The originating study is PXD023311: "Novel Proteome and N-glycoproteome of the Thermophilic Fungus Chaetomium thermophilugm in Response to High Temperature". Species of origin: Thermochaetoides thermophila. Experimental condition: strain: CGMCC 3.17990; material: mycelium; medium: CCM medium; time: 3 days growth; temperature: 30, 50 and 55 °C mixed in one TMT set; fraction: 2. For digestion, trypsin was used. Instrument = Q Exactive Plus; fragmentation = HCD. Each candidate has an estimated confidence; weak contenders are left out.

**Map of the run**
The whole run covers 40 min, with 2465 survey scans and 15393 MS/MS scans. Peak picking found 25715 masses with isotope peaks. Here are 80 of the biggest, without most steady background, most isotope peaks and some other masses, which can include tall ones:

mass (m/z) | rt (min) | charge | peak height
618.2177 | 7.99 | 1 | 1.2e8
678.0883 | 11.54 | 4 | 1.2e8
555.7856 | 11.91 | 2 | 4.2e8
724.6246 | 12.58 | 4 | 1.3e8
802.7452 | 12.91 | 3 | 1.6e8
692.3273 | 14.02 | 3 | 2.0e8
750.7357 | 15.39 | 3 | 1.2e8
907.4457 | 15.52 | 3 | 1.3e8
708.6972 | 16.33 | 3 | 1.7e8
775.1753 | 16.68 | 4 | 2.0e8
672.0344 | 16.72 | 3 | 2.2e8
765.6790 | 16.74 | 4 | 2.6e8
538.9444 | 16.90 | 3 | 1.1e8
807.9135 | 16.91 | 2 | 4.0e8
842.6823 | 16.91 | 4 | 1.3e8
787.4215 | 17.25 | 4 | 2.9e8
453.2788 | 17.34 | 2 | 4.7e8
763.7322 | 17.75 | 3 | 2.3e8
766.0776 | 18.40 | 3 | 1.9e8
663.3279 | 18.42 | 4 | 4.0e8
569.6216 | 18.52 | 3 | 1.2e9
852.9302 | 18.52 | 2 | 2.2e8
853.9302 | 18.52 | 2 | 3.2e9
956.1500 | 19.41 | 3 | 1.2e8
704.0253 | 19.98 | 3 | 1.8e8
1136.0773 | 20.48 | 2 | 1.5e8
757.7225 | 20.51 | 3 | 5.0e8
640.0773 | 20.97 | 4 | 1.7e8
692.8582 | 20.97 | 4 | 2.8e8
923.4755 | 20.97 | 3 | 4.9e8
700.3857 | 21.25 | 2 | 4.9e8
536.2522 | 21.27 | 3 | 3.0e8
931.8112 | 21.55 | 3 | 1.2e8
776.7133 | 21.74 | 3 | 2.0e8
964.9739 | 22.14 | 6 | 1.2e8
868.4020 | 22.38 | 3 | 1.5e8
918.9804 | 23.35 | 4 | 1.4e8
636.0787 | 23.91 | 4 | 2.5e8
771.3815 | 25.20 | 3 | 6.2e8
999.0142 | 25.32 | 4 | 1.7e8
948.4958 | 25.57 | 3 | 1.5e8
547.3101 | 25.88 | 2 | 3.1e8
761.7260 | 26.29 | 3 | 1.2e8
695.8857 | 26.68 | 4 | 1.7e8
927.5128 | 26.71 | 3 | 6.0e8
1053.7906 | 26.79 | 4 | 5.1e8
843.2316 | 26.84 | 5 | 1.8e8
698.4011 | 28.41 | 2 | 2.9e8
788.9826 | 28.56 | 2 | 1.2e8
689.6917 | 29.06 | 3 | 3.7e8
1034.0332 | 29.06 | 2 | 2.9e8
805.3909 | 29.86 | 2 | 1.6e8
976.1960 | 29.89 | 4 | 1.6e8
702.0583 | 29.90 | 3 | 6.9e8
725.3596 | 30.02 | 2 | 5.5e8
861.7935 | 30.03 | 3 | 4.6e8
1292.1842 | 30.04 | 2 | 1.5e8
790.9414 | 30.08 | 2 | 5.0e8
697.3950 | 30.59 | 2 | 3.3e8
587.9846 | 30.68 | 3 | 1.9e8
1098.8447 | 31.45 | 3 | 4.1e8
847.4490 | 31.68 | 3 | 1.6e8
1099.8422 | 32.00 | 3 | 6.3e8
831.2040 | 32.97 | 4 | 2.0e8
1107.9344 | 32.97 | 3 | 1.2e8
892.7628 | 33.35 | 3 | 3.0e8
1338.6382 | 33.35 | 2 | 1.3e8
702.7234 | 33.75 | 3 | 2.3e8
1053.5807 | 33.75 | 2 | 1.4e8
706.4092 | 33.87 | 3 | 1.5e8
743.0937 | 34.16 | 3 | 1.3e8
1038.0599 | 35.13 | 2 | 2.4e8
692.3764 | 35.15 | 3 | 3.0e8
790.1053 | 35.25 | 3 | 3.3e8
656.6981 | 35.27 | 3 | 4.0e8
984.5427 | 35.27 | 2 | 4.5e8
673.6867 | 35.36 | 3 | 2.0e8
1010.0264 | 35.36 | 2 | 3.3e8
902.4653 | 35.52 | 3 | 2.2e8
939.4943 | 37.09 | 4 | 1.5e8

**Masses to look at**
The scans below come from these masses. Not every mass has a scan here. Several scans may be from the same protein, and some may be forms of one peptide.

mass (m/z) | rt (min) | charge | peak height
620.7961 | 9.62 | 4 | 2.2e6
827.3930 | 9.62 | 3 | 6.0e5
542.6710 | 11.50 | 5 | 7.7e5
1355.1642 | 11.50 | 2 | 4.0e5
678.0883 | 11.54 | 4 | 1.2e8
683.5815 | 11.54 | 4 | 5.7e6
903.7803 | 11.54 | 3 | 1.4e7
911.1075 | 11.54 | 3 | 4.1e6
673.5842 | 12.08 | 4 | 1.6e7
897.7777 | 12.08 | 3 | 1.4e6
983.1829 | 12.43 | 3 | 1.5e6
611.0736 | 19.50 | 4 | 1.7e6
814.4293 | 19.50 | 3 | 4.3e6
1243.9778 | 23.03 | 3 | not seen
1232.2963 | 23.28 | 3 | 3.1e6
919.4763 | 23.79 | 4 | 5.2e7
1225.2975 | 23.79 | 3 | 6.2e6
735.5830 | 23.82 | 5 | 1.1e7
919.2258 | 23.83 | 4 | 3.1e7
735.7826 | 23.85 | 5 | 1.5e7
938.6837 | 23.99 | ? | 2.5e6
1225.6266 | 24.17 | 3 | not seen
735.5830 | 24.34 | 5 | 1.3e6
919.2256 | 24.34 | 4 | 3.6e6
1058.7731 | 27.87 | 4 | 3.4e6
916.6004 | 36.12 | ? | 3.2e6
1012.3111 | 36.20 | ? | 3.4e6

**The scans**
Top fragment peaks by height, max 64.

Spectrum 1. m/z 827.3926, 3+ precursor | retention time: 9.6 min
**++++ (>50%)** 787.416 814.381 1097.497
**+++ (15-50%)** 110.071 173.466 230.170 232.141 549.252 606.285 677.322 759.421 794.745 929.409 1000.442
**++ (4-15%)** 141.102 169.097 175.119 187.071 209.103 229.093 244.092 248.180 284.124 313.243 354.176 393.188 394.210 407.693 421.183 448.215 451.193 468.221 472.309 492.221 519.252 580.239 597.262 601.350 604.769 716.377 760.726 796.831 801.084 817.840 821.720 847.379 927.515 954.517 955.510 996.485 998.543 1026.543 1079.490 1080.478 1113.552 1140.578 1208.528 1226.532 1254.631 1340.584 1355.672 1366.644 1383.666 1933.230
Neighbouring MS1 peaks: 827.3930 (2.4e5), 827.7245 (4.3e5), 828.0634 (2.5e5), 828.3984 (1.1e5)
Best candidate: ADENK[TMT6plex]PAANNEPADHASASEGR
Confidence: secure
Not ruled out: none
Source protein: RRM domain-containing protein (CTHT_0034440, G0S6C7, Chaetomium thermophilum)
Matched peaks:
y1: 175.119
y2: 232.141
y4: 448.215
y5: 519.252
y6: 606.285
y7: 677.322
y8: 814.381
y8++: 407.693
y9: 929.409
y10: 1000.442
y11: 1097.497
y11++: 549.252
y12: 1226.532
y13: 1340.584
y17++: 847.379
b2: 187.071
b5: 787.416
b5++: 394.210
b7: 955.510
b8: 1026.543
b9: 1140.578
b10: 1254.631
b11: 1383.666
y11-H2O: 1079.490
y11-NH3: 1080.478
y12-H2O: 1208.528
y12-H2O++: 604.769
b11-NH3: 1366.644
a5: 759.421
a7: 927.515
a8: 998.543
a11: 1355.672
prec-NH3+++: 821.720
internal PA-CO: 141.102
internal PA: 169.097
internal HA: 209.103
internal NN: 229.093
internal EN: 244.092
internal PAD: 284.124
internal PAAN: 354.176
internal PADH: 421.183
internal PAANN: 468.221
internal NK[TMT6plex]: 472.309
internal PADHA: 492.221
internal PAANNE: 597.262
internal ENK[TMT6plex]: 601.350
internal DENK[TMT6plex]: 716.377
imm. H: 110.071
intact tag: 230.170

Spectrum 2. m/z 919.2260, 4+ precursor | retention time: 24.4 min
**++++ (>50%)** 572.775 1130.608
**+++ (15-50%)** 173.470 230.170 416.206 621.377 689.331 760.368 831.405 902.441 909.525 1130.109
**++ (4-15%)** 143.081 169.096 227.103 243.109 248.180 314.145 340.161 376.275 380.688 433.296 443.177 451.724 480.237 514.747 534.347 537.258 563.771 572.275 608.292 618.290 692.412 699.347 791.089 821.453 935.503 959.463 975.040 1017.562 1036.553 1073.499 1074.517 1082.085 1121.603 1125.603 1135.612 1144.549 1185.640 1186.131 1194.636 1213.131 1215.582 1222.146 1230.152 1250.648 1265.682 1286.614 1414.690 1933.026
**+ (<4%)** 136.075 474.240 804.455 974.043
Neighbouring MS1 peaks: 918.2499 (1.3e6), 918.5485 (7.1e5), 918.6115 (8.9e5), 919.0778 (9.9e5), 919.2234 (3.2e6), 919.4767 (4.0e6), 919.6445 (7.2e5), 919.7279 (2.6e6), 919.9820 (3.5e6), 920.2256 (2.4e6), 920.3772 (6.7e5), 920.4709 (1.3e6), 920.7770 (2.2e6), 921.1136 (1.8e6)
Best candidate: [TMT6plex]-EDSGAAAAGNAAAQPQ[Deamidated]SEPLK[TMT6plex]DVTNEASTGK[TMT6plex]
Confidence: probable
Not ruled out: none
Source protein: RRM domain-containing protein (CTHT_0034440, G0S6C7, Chaetomium thermophilum)
Matched peaks:
y1: 376.275
y2: 433.296
y3: 534.347
y4: 621.377
y5: 692.412
y6: 821.453
y7: 935.503
y8: 1036.553
y9: 1135.612
y10: 1250.648
y11++: 804.455
y13++: 909.525
y14++: 974.043
y15++: 1017.562
y16++: 1082.085
y17++: 1130.608
y18++: 1194.636
y19++: 1230.152
y20++: 1265.682
b2: 474.240
b4: 618.290
b5: 689.331
b6: 760.368
b7: 831.405
b8: 902.441
b9: 959.463
b10: 1073.499
b11: 1144.549
b12: 1215.582
b13: 1286.614
b14: 1414.690
y17-H2O++: 1121.603
y18-H2O++: 1185.640
y18-NH3++: 1186.131
internal AA: 143.081
internal PQ[Deamidated]: 227.103
internal AGN: 243.109
internal AAGN: 314.145
internal PQ[Deamidated]SE: 443.177
intact tag: 230.170

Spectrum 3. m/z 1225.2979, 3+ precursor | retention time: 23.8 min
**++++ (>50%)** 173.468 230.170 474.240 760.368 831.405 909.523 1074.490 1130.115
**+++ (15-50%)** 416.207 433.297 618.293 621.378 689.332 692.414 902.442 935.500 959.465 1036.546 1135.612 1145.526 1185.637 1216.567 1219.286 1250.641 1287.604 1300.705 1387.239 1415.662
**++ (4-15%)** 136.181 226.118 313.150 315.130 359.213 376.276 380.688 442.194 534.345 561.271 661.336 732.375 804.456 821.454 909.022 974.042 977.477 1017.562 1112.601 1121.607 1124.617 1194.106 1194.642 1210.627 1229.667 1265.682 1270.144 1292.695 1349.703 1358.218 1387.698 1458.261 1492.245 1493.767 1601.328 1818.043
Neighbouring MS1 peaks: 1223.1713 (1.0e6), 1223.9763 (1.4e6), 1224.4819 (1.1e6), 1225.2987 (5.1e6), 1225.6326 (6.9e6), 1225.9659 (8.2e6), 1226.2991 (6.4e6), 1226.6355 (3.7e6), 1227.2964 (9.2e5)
Same neutral mass as scan 2, in a different charge state. A modification may sit on another residue here, which would move the fragments between the two sites. The peaks in common include that scan's y7, y8, y9, y10, y11++, y13++, y14++ and y15++.
Best candidate: [TMT6plex]-EDSGAAAAGN[Deamidated]AAAQPQSEPLK[TMT6plex]DVTNEASTGK[TMT6plex]
Confidence: secure
Not ruled out: none
Source protein: RRM domain-containing protein (CTHT_0034440, G0S6C7, Chaetomium thermophilum)
Matched peaks:
y1: 376.276
y2: 433.297
y3: 534.345
y4: 621.378
y5: 692.414
y6: 821.454
y7: 935.500
y8: 1036.546
y9: 1135.612
y10: 1250.641
y11++: 804.456
y13: 1818.043
y13++: 909.523
y14++: 974.042
y15++: 1017.562
y17++: 1130.115
y19++: 1229.667
y21++: 1300.705
y22++: 1358.218
b1: 359.213
b2: 474.240
b3: 561.271
b4: 618.293
b5: 689.332
b6: 760.368
b7: 831.405
b8: 902.442
b9: 959.465
b10: 1074.490
b11: 1145.526
b12: 1216.567
b13: 1287.604
b14: 1415.662
b22++: 1270.144
y17-NH3++: 1121.607
y18-NH3++: 1185.637
y22-NH3++: 1349.703
a5: 661.336
a6: 732.375
prec-H2O+++: 1219.286
internal QP: 226.118
internal PQS: 313.150
internal NEA: 315.130
internal PQSE: 442.194
intact tag: 230.170

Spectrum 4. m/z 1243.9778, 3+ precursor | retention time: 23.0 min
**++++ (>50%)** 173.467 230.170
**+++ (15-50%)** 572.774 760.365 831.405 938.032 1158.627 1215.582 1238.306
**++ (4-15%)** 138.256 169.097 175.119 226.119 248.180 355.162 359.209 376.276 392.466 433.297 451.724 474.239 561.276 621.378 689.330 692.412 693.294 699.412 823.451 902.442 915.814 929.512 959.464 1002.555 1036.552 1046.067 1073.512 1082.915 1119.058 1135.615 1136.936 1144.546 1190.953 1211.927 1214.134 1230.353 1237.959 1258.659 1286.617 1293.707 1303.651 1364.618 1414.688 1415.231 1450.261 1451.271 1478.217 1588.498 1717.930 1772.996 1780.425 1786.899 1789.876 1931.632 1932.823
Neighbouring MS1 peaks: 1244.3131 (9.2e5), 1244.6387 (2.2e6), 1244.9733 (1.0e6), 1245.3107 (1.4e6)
Against scan 2, the neutral mass is about 56.04 Da heavier. Shared peaks include scan 2's b13, b14, y1, y2, y4, y5, y8 and y9. Moved by the same mass, divided by the ion's charge: scan 2's y17++ to 1158.627.
Best candidate: [TMT6plex]-EDSGAAAAGNAAAQPQSEPLK[TMT6plex]D[Carbamidomethyl]VTNEASTGK[TMT6plex]
Confidence: favoured
Not ruled out: none
Source protein: RRM domain-containing protein (CTHT_0034440, G0S6C7, Chaetomium thermophilum), if the peptide is right
Matched peaks:
y1: 376.276
y2: 433.297
y4: 621.378
y5: 692.412
y8: 1036.552
y9: 1135.615
y13++: 938.032
y14++: 1002.555
y15++: 1046.067
y17++: 1158.627
y24++: 1450.261
b1: 359.209
b2: 474.239
b3: 561.276
b5: 689.330
b6: 760.365
b7: 831.405
b8: 902.442
b9: 959.464
b10: 1073.512
b11: 1144.546
b12: 1215.582
b13: 1286.617
b14: 1414.688
y13-NH3++: 929.512
y18-NH3++: 1214.134
prec-NH3+++: 1238.306
internal QP: 226.119
intact tag: 230.170

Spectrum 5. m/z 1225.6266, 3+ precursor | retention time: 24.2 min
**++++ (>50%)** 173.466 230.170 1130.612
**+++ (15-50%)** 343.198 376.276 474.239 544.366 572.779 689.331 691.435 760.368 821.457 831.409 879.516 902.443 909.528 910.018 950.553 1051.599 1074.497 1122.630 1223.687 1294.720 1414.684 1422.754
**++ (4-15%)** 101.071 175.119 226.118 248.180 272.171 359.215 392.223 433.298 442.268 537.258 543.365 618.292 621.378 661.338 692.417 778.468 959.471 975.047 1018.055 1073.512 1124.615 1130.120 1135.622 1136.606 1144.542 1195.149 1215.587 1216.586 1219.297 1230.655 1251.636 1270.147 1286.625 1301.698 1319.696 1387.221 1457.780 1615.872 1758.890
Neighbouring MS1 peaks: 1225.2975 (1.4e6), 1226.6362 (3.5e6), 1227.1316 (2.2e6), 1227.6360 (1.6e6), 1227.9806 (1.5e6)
Against scan 2, this peptide measures about 0.98 Da heavier. Recurring here: that scan's b12, b13, y1, y2, y4, y5, y6 and y17++. Shifted by that mass, divided by the ion's charge: scan 2's y9 to 1136.606, y10 to 1251.636, y13++ to 910.018, y15++ to 1018.055, y18++ to 1195.149.
Best candidate: [TMT6plex]-EDSGAAAAGNAAAQ[Deamidated]PQSEPLK[TMT6plex]DVTN[Deamidated]EASTGK[TMT6plex]
Confidence: favoured
Not ruled out: [TMT6plex]-EDSGAAAAGNAAAQPQ[Deamidated]SEPLK[TMT6plex]DVTN[Deamidated]EASTGK[TMT6plex] (outside chance)
Positional isomers that this scan does not fully resolve.
Source protein: RRM domain-containing protein (CTHT_0034440, G0S6C7, Chaetomium thermophilum)
Matched peaks (top candidate):
y1: 376.276
y2: 433.298
y4: 621.378
y5: 692.417
y6: 821.457
y9: 1136.606
y10: 1251.636
y13++: 910.018
y15++: 1018.055
y17++: 1130.612
y18++: 1195.149
y19++: 1230.655
y21++: 1301.698
y23++: 1387.221
y24++: 1422.754
b1: 359.215
b2: 474.239
b4: 618.292
b5: 689.331
b6: 760.368
b7: 831.409
b8: 902.443
b9: 959.471
b10: 1073.512
b11: 1144.542
b12: 1215.587
b13: 1286.625
b22++: 1270.147
b23++: 1319.696
a5: 661.338
internal PQ: 226.118
imm. Q: 101.071
intact tag: 230.170
b12 13C: 1216.586

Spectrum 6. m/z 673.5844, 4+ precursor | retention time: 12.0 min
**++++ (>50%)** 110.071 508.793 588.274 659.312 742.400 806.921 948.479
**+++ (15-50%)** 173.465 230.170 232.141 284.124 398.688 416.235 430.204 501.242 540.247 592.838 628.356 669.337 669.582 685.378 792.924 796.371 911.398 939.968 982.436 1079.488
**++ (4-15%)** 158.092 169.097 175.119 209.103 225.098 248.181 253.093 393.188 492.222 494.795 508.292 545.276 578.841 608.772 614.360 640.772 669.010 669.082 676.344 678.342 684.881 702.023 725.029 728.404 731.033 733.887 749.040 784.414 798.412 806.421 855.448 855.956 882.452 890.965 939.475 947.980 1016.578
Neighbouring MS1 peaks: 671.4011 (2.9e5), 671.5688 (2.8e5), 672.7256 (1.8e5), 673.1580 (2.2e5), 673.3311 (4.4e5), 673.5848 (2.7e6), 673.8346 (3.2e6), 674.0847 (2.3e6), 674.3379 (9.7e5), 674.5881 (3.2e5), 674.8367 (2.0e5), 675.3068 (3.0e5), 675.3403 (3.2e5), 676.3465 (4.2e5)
Best candidate: [TMT6plex]-ADENK[TMT6plex]PAANNEPADHASAS[Dehydrated]EGR
Confidence: probable
Not ruled out: none
Source protein: RRM domain-containing protein (CTHT_0034440, G0S6C7, Chaetomium thermophilum)
Matched peaks:
y1: 175.119
y2: 232.141
y4: 430.204
y5: 501.242
y6: 588.274
y8: 796.371
y8++: 398.688
y9: 911.398
y10: 982.436
y11: 1079.488
y11++: 540.247
b2: 416.235
b3: 545.276
b5: 1016.578
b5++: 508.793
b7++: 592.838
b8++: 628.356
b9++: 685.378
b10++: 742.400
b11++: 806.921
b12++: 855.448
b13++: 890.965
b14++: 948.479
b15+++: 678.342
b16+++: 702.023
b17+++: 731.033
y1-NH3: 158.092
b10-NH3++: 733.887
b11-NH3++: 798.412
b13-NH3++: 882.452
b14-H2O++: 939.475
b14-NH3++: 939.968
prec-H2O++++: 669.082
internal PA: 169.097
internal HA: 209.103
internal DH-CO: 225.098
internal DH: 253.093
internal PAD: 284.124
internal PADHA: 492.222
imm. H: 110.071
intact tag: 230.170
prec-H2O++++ 13C: 669.337
b12++ 13C: 855.956

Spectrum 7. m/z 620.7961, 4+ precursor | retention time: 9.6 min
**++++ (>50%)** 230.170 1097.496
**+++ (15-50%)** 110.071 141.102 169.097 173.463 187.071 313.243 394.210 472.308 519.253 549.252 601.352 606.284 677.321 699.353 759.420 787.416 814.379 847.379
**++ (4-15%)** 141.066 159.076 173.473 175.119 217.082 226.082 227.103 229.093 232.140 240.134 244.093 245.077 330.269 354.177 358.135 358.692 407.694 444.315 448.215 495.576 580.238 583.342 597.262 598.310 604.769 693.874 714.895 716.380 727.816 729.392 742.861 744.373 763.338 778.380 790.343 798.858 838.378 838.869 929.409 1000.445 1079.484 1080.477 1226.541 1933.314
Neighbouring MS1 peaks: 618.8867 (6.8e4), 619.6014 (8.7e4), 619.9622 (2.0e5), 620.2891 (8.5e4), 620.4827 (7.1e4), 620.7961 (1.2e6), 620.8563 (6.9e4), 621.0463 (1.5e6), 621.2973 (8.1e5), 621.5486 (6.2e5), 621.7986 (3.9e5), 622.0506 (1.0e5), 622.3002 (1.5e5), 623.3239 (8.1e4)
Same neutral mass as scan 1, at another charge and at about the same time. The peaks in common include that scan's y8, y8++, y9, y10, y11, y11++, y12 and y17++.
Best candidate: ADENK[TMT6plex]PAANNEPADHASASEGR
Confidence: secure
Not ruled out: none
Source protein: RRM domain-containing protein (CTHT_0034440, G0S6C7, Chaetomium thermophilum)
Matched peaks:
y1: 175.119
y2: 232.140
y4: 448.215
y5: 519.253
y6: 606.284
y7: 677.321
y8: 814.379
y8++: 407.694
y9: 929.409
y10: 1000.445
y11: 1097.496
y11++: 549.252
y12: 1226.541
y14++: 727.816
y15++: 763.338
y16++: 798.858
y17++: 847.379
b2: 187.071
b5: 787.416
b5++: 394.210
y11-H2O: 1079.484
y11-NH3: 1080.477
y12-H2O++: 604.769
y16-NH3++: 790.343
y17-H2O++: 838.378
y17-NH3++: 838.869
a2: 159.076
a5: 759.420
internal PA-CO: 141.102
internal PA: 169.097
internal SE: 217.082
internal EN-H2O: 226.082
internal EP: 227.103
internal NN: 229.093
internal PAA: 240.134
internal EN: 244.093
internal DE: 245.077
internal PAAN: 354.177
internal NNE: 358.135
internal NK[TMT6plex]-CO: 444.315
internal NK[TMT6plex]: 472.308
internal ENK[TMT6plex]-H2O: 583.342
internal PAANNE: 597.262
internal ENK[TMT6plex]: 601.352
internal DENK[TMT6plex]: 716.380
imm. H: 110.071
intact tag: 230.170

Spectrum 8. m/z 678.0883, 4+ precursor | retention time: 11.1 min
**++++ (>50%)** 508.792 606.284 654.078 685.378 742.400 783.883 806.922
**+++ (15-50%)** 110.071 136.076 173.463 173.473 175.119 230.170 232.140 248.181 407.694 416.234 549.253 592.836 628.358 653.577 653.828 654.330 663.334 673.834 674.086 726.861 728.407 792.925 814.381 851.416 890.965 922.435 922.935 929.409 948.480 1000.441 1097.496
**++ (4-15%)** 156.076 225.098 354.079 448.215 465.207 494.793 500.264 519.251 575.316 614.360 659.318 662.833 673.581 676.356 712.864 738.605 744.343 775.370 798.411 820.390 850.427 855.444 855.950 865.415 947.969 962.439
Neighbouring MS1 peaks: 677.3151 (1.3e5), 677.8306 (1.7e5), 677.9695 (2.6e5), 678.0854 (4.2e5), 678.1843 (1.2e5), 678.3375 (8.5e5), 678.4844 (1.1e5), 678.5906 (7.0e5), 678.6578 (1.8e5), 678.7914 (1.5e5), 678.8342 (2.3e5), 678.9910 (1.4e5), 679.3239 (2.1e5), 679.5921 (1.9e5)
Against scan 1, this peptide measures about 229.17 Da heavier. The peaks in common include scan 1's y5, y6, y8, y8++, y9, y10, y11 and y11++. Shifted by that mass, divided by the ion's charge: scan 1's b2 to 416.234, b5++ to 508.792.
Best candidate: [TMT6plex]-ADENK[TMT6plex]PAANNEPADHASASEGR
Confidence: secure
Not ruled out: none
Source protein: RRM domain-containing protein (CTHT_0034440, G0S6C7, Chaetomium thermophilum)
Matched peaks:
y1: 175.119
y2: 232.140
y4: 448.215
y5: 519.251
y6: 606.284
y8: 814.381
y8++: 407.694
y9: 929.409
y9++: 465.207
y10: 1000.441
y11: 1097.496
y11++: 549.253
b2: 416.234
b4: 659.318
b5++: 508.792
b7++: 592.836
b8++: 628.358
b9++: 685.378
b10++: 742.400
b11++: 806.922
b12++: 855.444
b13++: 890.965
b14++: 948.480
b11-NH3++: 798.411
prec-H2O++++: 673.581
prec-NH3++++: 673.834
imm. H: 110.071
intact tag: 230.170
prec-NH3++++ 13C: 674.086
b12++ 13C: 855.950

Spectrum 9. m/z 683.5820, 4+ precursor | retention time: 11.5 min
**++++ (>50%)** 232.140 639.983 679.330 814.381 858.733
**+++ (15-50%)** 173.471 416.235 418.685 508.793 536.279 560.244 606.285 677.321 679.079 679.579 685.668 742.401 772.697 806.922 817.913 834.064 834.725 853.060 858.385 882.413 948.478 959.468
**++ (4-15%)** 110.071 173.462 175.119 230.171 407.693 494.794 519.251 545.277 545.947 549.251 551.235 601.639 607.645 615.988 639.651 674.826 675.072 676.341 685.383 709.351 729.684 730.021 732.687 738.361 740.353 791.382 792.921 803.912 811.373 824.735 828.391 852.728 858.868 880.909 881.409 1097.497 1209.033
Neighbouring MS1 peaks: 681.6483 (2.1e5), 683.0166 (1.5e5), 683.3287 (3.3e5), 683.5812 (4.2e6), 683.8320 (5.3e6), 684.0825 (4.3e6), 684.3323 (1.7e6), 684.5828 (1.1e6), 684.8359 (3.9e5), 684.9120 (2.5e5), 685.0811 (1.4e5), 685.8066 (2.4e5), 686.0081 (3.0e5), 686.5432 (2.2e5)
Compared with scan 8, this peptide measures about 21.97 Da heavier. Recurring here: that scan's y1, y2, y5, y6, y8, y8++, y11 and y11++. Shifted by that mass, divided by the ion's charge: that scan's b11++ to 817.913, b14++ to 959.468.
Best candidate: [TMT6plex]-ADENK[TMT6plex]PAANNEPADHASASEGR, carrying a sodium ion in place of a proton (+21.982 Da) at an undetermined site
Confidence: probable
Not ruled out: none
Source protein: RRM domain-containing protein (CTHT_0034440, G0S6C7, Chaetomium thermophilum)
Matched peaks:
y1: 175.119
y2: 232.140
y5: 519.251
y6: 606.285
y7: 677.321
y8: 814.381
y8++: 407.693
y11: 1097.497
y11++: 549.251
y19+++: 729.684
y20+++: 772.697
b2: 416.235
b3: 545.277
b5++: 508.793
b9++: 685.383
b10++: 742.401
b11++: 817.913
b14++: 959.468
b15+++: 685.668
b16+++: 709.351
b17+++: 738.361
b20+++: 834.064
b21+++: 853.060
prec-H2O++++: 679.079
prec-NH3++++: 679.330
imm. H: 110.071
intact tag: 230.171
prec-NH3++++ 13C: 679.579
y19+++ 13C: 730.021

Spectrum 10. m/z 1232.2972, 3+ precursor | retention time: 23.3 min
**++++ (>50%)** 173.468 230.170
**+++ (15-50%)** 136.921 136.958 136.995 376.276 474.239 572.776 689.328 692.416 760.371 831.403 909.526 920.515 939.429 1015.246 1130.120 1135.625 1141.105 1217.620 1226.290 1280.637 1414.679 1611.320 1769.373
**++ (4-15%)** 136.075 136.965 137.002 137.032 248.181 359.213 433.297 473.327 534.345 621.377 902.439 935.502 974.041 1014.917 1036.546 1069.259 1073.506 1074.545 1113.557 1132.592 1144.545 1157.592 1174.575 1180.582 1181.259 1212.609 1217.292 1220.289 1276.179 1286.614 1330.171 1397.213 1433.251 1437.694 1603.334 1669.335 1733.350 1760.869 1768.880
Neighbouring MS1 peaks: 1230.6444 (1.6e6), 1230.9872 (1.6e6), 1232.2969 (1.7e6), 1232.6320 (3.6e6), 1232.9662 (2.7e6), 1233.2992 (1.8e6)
Compared with scan 2, this peptide measures about 20.99 Da heavier. The peaks in common include that scan's y2, y3, y4, y5, y7, y8, y9 and y13++. Shifted by that mass, divided by the ion's charge: that scan's y17++ to 1141.105, y20++ to 1276.179.
Best candidate: [TMT6plex]-EDSGAAAAGNAAAQPQSEPLK[TMT6plex]DVTNEASTGK[TMT6plex] with a sodium ion in place of a proton (+21.982 Da) (unlocalised)
Confidence: probable
Not ruled out: none
Source protein: RRM domain-containing protein (CTHT_0034440, G0S6C7, Chaetomium thermophilum)
Matched peaks:
y1: 376.276
y2: 433.297
y3: 534.345
y4: 621.377
y5: 692.416
y7: 935.502
y8: 1036.546
y9: 1135.625
y13++: 909.526
y17++: 1141.105
y20++: 1276.179
y23++: 1397.213
y29++: 1611.320
y29+++: 1074.545
b1: 359.213
b2: 474.239
b5: 689.328
b6: 760.371
b7: 831.403
b8: 902.439
b10: 1073.506
b11: 1144.545
b13: 1286.614
b14: 1414.679
b22++: 1280.637
b23++: 1330.171
y17-NH3++: 1132.592
prec-H2O+++: 1226.290
intact tag: 230.170

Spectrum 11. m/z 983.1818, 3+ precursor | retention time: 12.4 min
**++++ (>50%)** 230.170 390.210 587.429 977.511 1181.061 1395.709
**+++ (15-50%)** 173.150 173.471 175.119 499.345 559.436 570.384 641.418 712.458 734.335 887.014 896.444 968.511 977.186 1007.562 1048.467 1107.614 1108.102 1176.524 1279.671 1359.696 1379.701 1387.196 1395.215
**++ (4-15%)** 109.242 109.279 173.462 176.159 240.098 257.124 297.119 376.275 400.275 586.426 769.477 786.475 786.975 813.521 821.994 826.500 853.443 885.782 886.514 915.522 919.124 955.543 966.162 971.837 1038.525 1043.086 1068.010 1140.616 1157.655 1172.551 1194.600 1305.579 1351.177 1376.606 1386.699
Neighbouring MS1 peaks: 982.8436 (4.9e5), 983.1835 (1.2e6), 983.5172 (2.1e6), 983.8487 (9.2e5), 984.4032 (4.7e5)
Best candidate: [TMT6plex]-K[TMT6plex]PETNE[Carbamidomethyl]K[TMT6plex]AEGANAEGTADNTR
Confidence: favoured
Not ruled out: none
Source protein: RRM domain-containing protein (CTHT_0034440, G0S6C7, Chaetomium thermophilum), if the peptide is right
Matched peaks:
y1: 175.119
y3: 390.210
y10: 1048.467
y12: 1176.524
y13: 1305.579
y14: 1376.606
y18++: 1068.010
y20++: 1181.061
b1: 587.429
b3: 813.521
b7++: 786.475
b8++: 821.994
b9++: 886.514
b12++: 1007.562
b13++: 1043.086
b18++: 1279.671
y20-NH3++: 1172.551
a1: 559.436
prec-H2O+++: 977.186
prec-NH3+++: 977.511
internal ANA: 257.124
intact tag: 230.170
b7++ 13C: 786.975
b9++ 13C: 887.014

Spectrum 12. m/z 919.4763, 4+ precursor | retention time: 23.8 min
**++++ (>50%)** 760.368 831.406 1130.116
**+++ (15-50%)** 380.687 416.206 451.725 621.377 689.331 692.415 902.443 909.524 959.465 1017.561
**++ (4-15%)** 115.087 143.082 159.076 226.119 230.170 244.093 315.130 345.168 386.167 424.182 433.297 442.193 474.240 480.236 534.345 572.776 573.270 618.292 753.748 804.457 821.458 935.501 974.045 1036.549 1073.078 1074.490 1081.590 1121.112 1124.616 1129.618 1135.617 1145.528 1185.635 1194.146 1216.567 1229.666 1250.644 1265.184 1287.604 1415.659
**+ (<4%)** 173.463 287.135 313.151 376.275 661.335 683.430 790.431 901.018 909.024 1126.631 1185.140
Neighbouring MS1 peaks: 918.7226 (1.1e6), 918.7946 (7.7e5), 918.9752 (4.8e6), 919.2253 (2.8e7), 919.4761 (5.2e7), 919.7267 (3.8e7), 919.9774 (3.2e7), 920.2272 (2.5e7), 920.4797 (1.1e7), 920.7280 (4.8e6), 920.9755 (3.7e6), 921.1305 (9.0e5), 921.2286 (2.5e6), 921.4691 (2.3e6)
Best candidate: [TMT6plex]-EDSGAAAAGN[Deamidated]AAAQPQSEPLK[TMT6plex]DVTNEASTGK[TMT6plex] picked at isotope +1
Confidence: probable
Not ruled out: none
Source protein: RRM domain-containing protein (CTHT_0034440, G0S6C7, Chaetomium thermophilum)
Matched peaks:
y1: 376.275
y2: 433.297
y3: 534.345
y4: 621.377
y5: 692.415
y6: 821.458
y7: 935.501
y8: 1036.549
y9: 1135.617
y10: 1250.644
y11++: 804.457
y13++: 909.524
y14++: 974.045
y15++: 1017.561
y16++: 1081.590
y17++: 1130.116
y17+++: 753.748
y18++: 1194.146
y19++: 1229.666
y20++: 1265.184
b2: 474.240
b4: 618.292
b5: 689.331
b6: 760.368
b7: 831.406
b8: 902.443
b9: 959.465
b10: 1074.490
b11: 1145.528
b12: 1216.567
b13: 1287.604
b14: 1415.659
y13-NH3++: 901.018
y16-NH3++: 1073.078
y17-H2O++: 1121.112
y18-H2O++: 1185.140
y18-NH3++: 1185.635
a5: 661.335
internal AA-CO: 115.087
internal AA: 143.082
internal AS: 159.076
internal QP: 226.119
internal NE: 244.093
internal SGAA: 287.135
internal PQS: 313.151
internal NEA: 315.130
internal PQSE: 442.193
internal PLK[TMT6plex]D: 683.430
intact tag: 230.170

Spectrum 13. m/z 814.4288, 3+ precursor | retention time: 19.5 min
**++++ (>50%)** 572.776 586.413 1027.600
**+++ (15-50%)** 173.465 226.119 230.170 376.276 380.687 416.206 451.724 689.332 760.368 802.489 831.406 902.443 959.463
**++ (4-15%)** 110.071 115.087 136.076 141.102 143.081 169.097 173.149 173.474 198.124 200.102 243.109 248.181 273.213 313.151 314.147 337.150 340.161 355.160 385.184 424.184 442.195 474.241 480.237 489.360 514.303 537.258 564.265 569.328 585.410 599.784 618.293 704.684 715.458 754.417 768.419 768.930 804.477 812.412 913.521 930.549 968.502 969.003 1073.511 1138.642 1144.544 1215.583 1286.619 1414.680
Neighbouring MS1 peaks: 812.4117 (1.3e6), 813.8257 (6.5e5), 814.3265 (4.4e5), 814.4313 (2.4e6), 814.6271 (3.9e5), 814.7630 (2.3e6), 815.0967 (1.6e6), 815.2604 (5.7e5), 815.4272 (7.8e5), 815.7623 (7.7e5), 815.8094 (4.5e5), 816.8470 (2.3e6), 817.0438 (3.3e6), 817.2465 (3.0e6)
Compared with scan 3, this peptide measures about 1232.61 Da lighter. The peaks in common include scan 3's b2, b4, b5, b6, b7, b8, b9 and y1.
Best candidate: [TMT6plex]-EDSGAAAAGNAAAQPQSEPLK[TMT6plex]
Confidence: secure
Not ruled out: none
Source protein: RRM domain-containing protein (CTHT_0034440, G0S6C7, Chaetomium thermophilum)
Matched peaks:
y1: 376.276
y2: 489.360
y3: 586.413
y4: 715.458
y5: 802.489
y6: 930.549
y7: 1027.600
y7++: 514.303
b2: 474.241
b4: 618.293
b5: 689.332
b6: 760.368
b7: 831.406
b8: 902.443
b9: 959.463
b10: 1073.511
b11: 1144.544
b12: 1215.583
b13: 1286.619
b14: 1414.680
y6-NH3: 913.521
y8-NH3: 1138.642
y8-H2O++: 569.328
internal AA-CO: 115.087
internal AA: 143.081
internal QP-CO: 198.124
internal AQ: 200.102
internal QP: 226.119
internal AGN: 243.109
internal PQS: 313.151
internal AAGN: 314.147
internal PQSE: 442.195
intact tag: 230.170

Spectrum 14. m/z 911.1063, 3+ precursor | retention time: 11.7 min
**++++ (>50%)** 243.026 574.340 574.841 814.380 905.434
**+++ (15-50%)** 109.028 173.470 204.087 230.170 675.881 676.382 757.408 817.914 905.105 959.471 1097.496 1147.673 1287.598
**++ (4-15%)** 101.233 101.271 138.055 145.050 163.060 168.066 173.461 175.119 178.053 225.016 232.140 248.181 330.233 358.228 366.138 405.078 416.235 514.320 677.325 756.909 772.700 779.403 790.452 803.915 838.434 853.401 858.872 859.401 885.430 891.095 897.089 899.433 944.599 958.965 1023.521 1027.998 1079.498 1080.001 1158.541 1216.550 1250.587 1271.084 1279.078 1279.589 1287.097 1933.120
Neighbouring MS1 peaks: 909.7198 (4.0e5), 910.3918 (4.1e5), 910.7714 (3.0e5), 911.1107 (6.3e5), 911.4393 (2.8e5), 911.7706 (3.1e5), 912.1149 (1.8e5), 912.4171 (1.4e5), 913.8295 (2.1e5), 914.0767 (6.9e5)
Best candidate: [TMT6plex]-ADENK[TMT6plex]PAANNEPADHASASEGR, carrying a sodium ion in place of a proton (+21.982 Da) at an undetermined site
Confidence: uncertain
Not ruled out: none
Source protein: RRM domain-containing protein (CTHT_0034440, G0S6C7, Chaetomium thermophilum), if the peptide is right
Matched peaks:
y1: 175.119
y2: 232.140
y7: 677.325
y8: 814.380
y11: 1097.496
y20++: 1158.541
y20+++: 772.700
b2: 416.235
b11++: 817.914
b14++: 959.471
b15++: 1027.998
b20++: 1250.587
prec-H2O+++: 905.105
prec-NH3+++: 905.434
intact tag: 230.170

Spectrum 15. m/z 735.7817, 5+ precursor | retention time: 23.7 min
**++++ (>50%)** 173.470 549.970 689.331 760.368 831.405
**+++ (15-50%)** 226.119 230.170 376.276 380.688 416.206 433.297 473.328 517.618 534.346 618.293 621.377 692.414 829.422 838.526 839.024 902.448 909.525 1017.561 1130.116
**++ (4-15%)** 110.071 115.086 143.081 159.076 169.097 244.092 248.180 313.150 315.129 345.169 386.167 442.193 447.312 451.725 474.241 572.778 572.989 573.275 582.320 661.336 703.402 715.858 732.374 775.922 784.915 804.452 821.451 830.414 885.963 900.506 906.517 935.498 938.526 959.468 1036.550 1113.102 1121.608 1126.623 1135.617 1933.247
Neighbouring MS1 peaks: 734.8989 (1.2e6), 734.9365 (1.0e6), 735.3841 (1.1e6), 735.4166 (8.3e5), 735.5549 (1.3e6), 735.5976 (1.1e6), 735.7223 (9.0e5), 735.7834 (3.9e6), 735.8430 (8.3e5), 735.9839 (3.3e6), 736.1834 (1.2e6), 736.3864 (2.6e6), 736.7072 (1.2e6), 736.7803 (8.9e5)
Best candidate: [TMT6plex]-EDSGAAAAGN[Deamidated]AAAQPQSEPLK[TMT6plex]DVTNEASTGK[TMT6plex] picked at isotope +1
Confidence: uncertain
Not ruled out: [TMT6plex]-EDSGAAAAGNAAAQ[Deamidated]PQSEPLK[TMT6plex]DVTNEASTGK[TMT6plex] picked at isotope +1 (outside chance)
Source protein: RRM domain-containing protein (CTHT_0034440, G0S6C7, Chaetomium thermophilum)
Matched peaks (top candidate):
y1: 376.276
y2: 433.297
y3: 534.346
y4: 621.377
y5: 692.414
y6: 821.451
y7: 935.498
y8: 1036.550
y9: 1135.617
y11++: 804.452
y13++: 909.525
y15++: 1017.561
y17++: 1130.116
b2: 474.241
b4: 618.293
b5: 689.331
b6: 760.368
b7: 831.405
b8: 902.448
b9: 959.468
y17-NH3++: 1121.608
a5: 661.336
a6: 732.374
internal AA-CO: 115.086
internal AA: 143.081
internal AS: 159.076
internal QP: 226.119
internal NE: 244.092
internal PQS: 313.150
internal NEA: 315.129
internal PQSE: 442.193
intact tag: 230.170

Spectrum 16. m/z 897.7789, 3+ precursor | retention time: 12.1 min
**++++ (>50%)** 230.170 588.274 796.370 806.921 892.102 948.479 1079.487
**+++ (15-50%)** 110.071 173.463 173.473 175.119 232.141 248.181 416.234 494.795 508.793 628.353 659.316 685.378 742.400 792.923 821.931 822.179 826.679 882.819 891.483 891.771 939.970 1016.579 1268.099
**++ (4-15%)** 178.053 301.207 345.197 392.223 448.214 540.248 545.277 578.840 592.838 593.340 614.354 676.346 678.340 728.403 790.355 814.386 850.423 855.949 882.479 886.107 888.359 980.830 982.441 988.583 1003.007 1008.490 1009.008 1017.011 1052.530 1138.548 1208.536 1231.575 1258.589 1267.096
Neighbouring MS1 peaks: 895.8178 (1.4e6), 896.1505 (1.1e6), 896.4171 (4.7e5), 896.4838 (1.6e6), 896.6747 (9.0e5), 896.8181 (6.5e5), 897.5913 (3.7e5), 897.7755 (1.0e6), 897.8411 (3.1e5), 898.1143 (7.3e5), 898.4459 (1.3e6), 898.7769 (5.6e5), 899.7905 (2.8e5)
The same neutral mass as scan 6, at another charge and at about the same time. A modification may sit on another residue here, which would move the fragments between the two sites. The peaks in common include that scan's b14++, y1, y2, y6, y8, y10, y11 and y11++.
Best candidate: [TMT6plex]-ADENK[TMT6plex]PAANNEPADHAS[Dehydrated]ASEGR
Confidence: favoured
Not ruled out: [TMT6plex]-ADENK[TMT6plex]PAANNEPADHASAS[Dehydrated]EGR (outside chance)
Positional isomers that this scan does not fully resolve.
Source protein: RRM domain-containing protein (CTHT_0034440, G0S6C7, Chaetomium thermophilum)
Matched peaks (top candidate):
y1: 175.119
y2: 232.141
y4: 448.214
y6: 588.274
y8: 796.370
y10: 982.441
y11: 1079.487
y11++: 540.248
y12: 1208.536
y20++: 1138.548
b1: 301.207
b2: 416.234
b3: 545.277
b4: 659.316
b5: 1016.579
b5++: 508.793
b7++: 592.838
b8++: 628.353
b9++: 685.378
b10++: 742.400
b11++: 806.921
b14++: 948.479
b15++: 1017.011
b16++: 1052.530
b14-NH3++: 939.970
b15-NH3++: 1008.490
a5: 988.583
prec-H2O+++: 891.771
prec-NH3+++: 892.102
imm. H: 110.071
intact tag: 230.170
b7++ 13C: 593.340

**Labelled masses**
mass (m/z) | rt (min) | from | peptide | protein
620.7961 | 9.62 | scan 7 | ADENK[TMT6plex]PAANNEPADHASASEGR | RRM domain-containing protein (G0S6C7)
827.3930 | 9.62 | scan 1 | ADENK[TMT6plex]PAANNEPADHASASEGR | RRM domain-containing protein (G0S6C7)
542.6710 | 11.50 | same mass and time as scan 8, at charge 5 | [TMT6plex]-ADENK[TMT6plex]PAANNEPADHASASEGR | RRM domain-containing protein (G0S6C7)
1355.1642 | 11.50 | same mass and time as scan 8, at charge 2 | [TMT6plex]-ADENK[TMT6plex]PAANNEPADHASASEGR | RRM domain-containing protein (G0S6C7)
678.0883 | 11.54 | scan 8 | [TMT6plex]-ADENK[TMT6plex]PAANNEPADHASASEGR | RRM domain-containing protein (G0S6C7)
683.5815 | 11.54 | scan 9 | [TMT6plex]-ADENK[TMT6plex]PAANNEPADHASASEGR plus a sodium ion in place of a proton (+21.982 Da), site not determined | RRM domain-containing protein (G0S6C7)
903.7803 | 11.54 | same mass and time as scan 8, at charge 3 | [TMT6plex]-ADENK[TMT6plex]PAANNEPADHASASEGR | RRM domain-containing protein (G0S6C7)
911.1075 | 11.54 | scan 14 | [TMT6plex]-ADENK[TMT6plex]PAANNEPADHASASEGR and a sodium ion in place of a proton (+21.982 Da), position not fixed by the fragments (only a guess) | RRM domain-containing protein (G0S6C7), if the peptide is right
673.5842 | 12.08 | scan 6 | [TMT6plex]-ADENK[TMT6plex]PAANNEPADHASAS[Dehydrated]EGR | RRM domain-containing protein (G0S6C7)
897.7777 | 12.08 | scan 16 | [TMT6plex]-ADENK[TMT6plex]PAANNEPADHAS[Dehydrated]ASEGR (site uncertain) | RRM domain-containing protein (G0S6C7)
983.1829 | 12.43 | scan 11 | [TMT6plex]-K[TMT6plex]PETNE[Carbamidomethyl]K[TMT6plex]AEGANAEGTADNTR (uncertain) | RRM domain-containing protein (G0S6C7), if the peptide is right
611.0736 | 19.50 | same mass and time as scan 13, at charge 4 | [TMT6plex]-EDSGAAAAGNAAAQPQSEPLK[TMT6plex] | RRM domain-containing protein (G0S6C7)
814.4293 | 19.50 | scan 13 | [TMT6plex]-EDSGAAAAGNAAAQPQSEPLK[TMT6plex] | RRM domain-containing protein (G0S6C7)
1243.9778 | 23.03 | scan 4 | [TMT6plex]-EDSGAAAAGNAAAQPQSEPLK[TMT6plex]D[Carbamidomethyl]VTNEASTGK[TMT6plex] (uncertain) | RRM domain-containing protein (G0S6C7), if the peptide is right
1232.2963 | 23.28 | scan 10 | [TMT6plex]-EDSGAAAAGNAAAQPQSEPLK[TMT6plex]DVTNEASTGK[TMT6plex], carrying a sodium ion in place of a proton (+21.982 Da) at an undetermined site | RRM domain-containing protein (G0S6C7)
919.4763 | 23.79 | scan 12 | [TMT6plex]-EDSGAAAAGN[Deamidated]AAAQPQSEPLK[TMT6plex]DVTNEASTGK[TMT6plex] picked at isotope +1 | RRM domain-containing protein (G0S6C7)
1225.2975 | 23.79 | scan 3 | [TMT6plex]-EDSGAAAAGN[Deamidated]AAAQPQSEPLK[TMT6plex]DVTNEASTGK[TMT6plex] | RRM domain-containing protein (G0S6C7)
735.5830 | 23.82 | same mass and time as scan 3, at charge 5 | [TMT6plex]-EDSGAAAAGN[Deamidated]AAAQPQSEPLK[TMT6plex]DVTNEASTGK[TMT6plex] | RRM domain-containing protein (G0S6C7)
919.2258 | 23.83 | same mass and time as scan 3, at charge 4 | [TMT6plex]-EDSGAAAAGN[Deamidated]AAAQPQSEPLK[TMT6plex]DVTNEASTGK[TMT6plex] | RRM domain-containing protein (G0S6C7)
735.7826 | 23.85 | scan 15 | [TMT6plex]-EDSGAAAAGN[Deamidated]AAAQPQSEPLK[TMT6plex]DVTNEASTGK[TMT6plex] picked at isotope +1 (uncertain) | RRM domain-containing protein (G0S6C7)
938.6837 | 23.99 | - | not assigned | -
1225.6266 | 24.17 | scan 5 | [TMT6plex]-EDSGAAAAGNAAAQ[Deamidated]PQSEPLK[TMT6plex]DVTN[Deamidated]EASTGK[TMT6plex] (site uncertain) | RRM domain-containing protein (G0S6C7)
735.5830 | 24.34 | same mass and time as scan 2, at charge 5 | [TMT6plex]-EDSGAAAAGNAAAQPQ[Deamidated]SEPLK[TMT6plex]DVTNEASTGK[TMT6plex] | RRM domain-containing protein (G0S6C7)
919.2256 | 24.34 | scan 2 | [TMT6plex]-EDSGAAAAGNAAAQPQ[Deamidated]SEPLK[TMT6plex]DVTNEASTGK[TMT6plex] | RRM domain-containing protein (G0S6C7)
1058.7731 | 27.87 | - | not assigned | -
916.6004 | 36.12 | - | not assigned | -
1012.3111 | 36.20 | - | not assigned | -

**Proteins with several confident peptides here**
- Scans 1, 2, 3, 5, 6, 7, 8, 9, 10, 12, 13, 15 and 16: 3 peptides of RRM domain-containing protein (CTHT_0034440, G0S6C7, Chaetomium thermophilum). These scans cover residues 32-53 and 183-213 of its 369 residues. Scans 4, 11 and 14 may belong here too.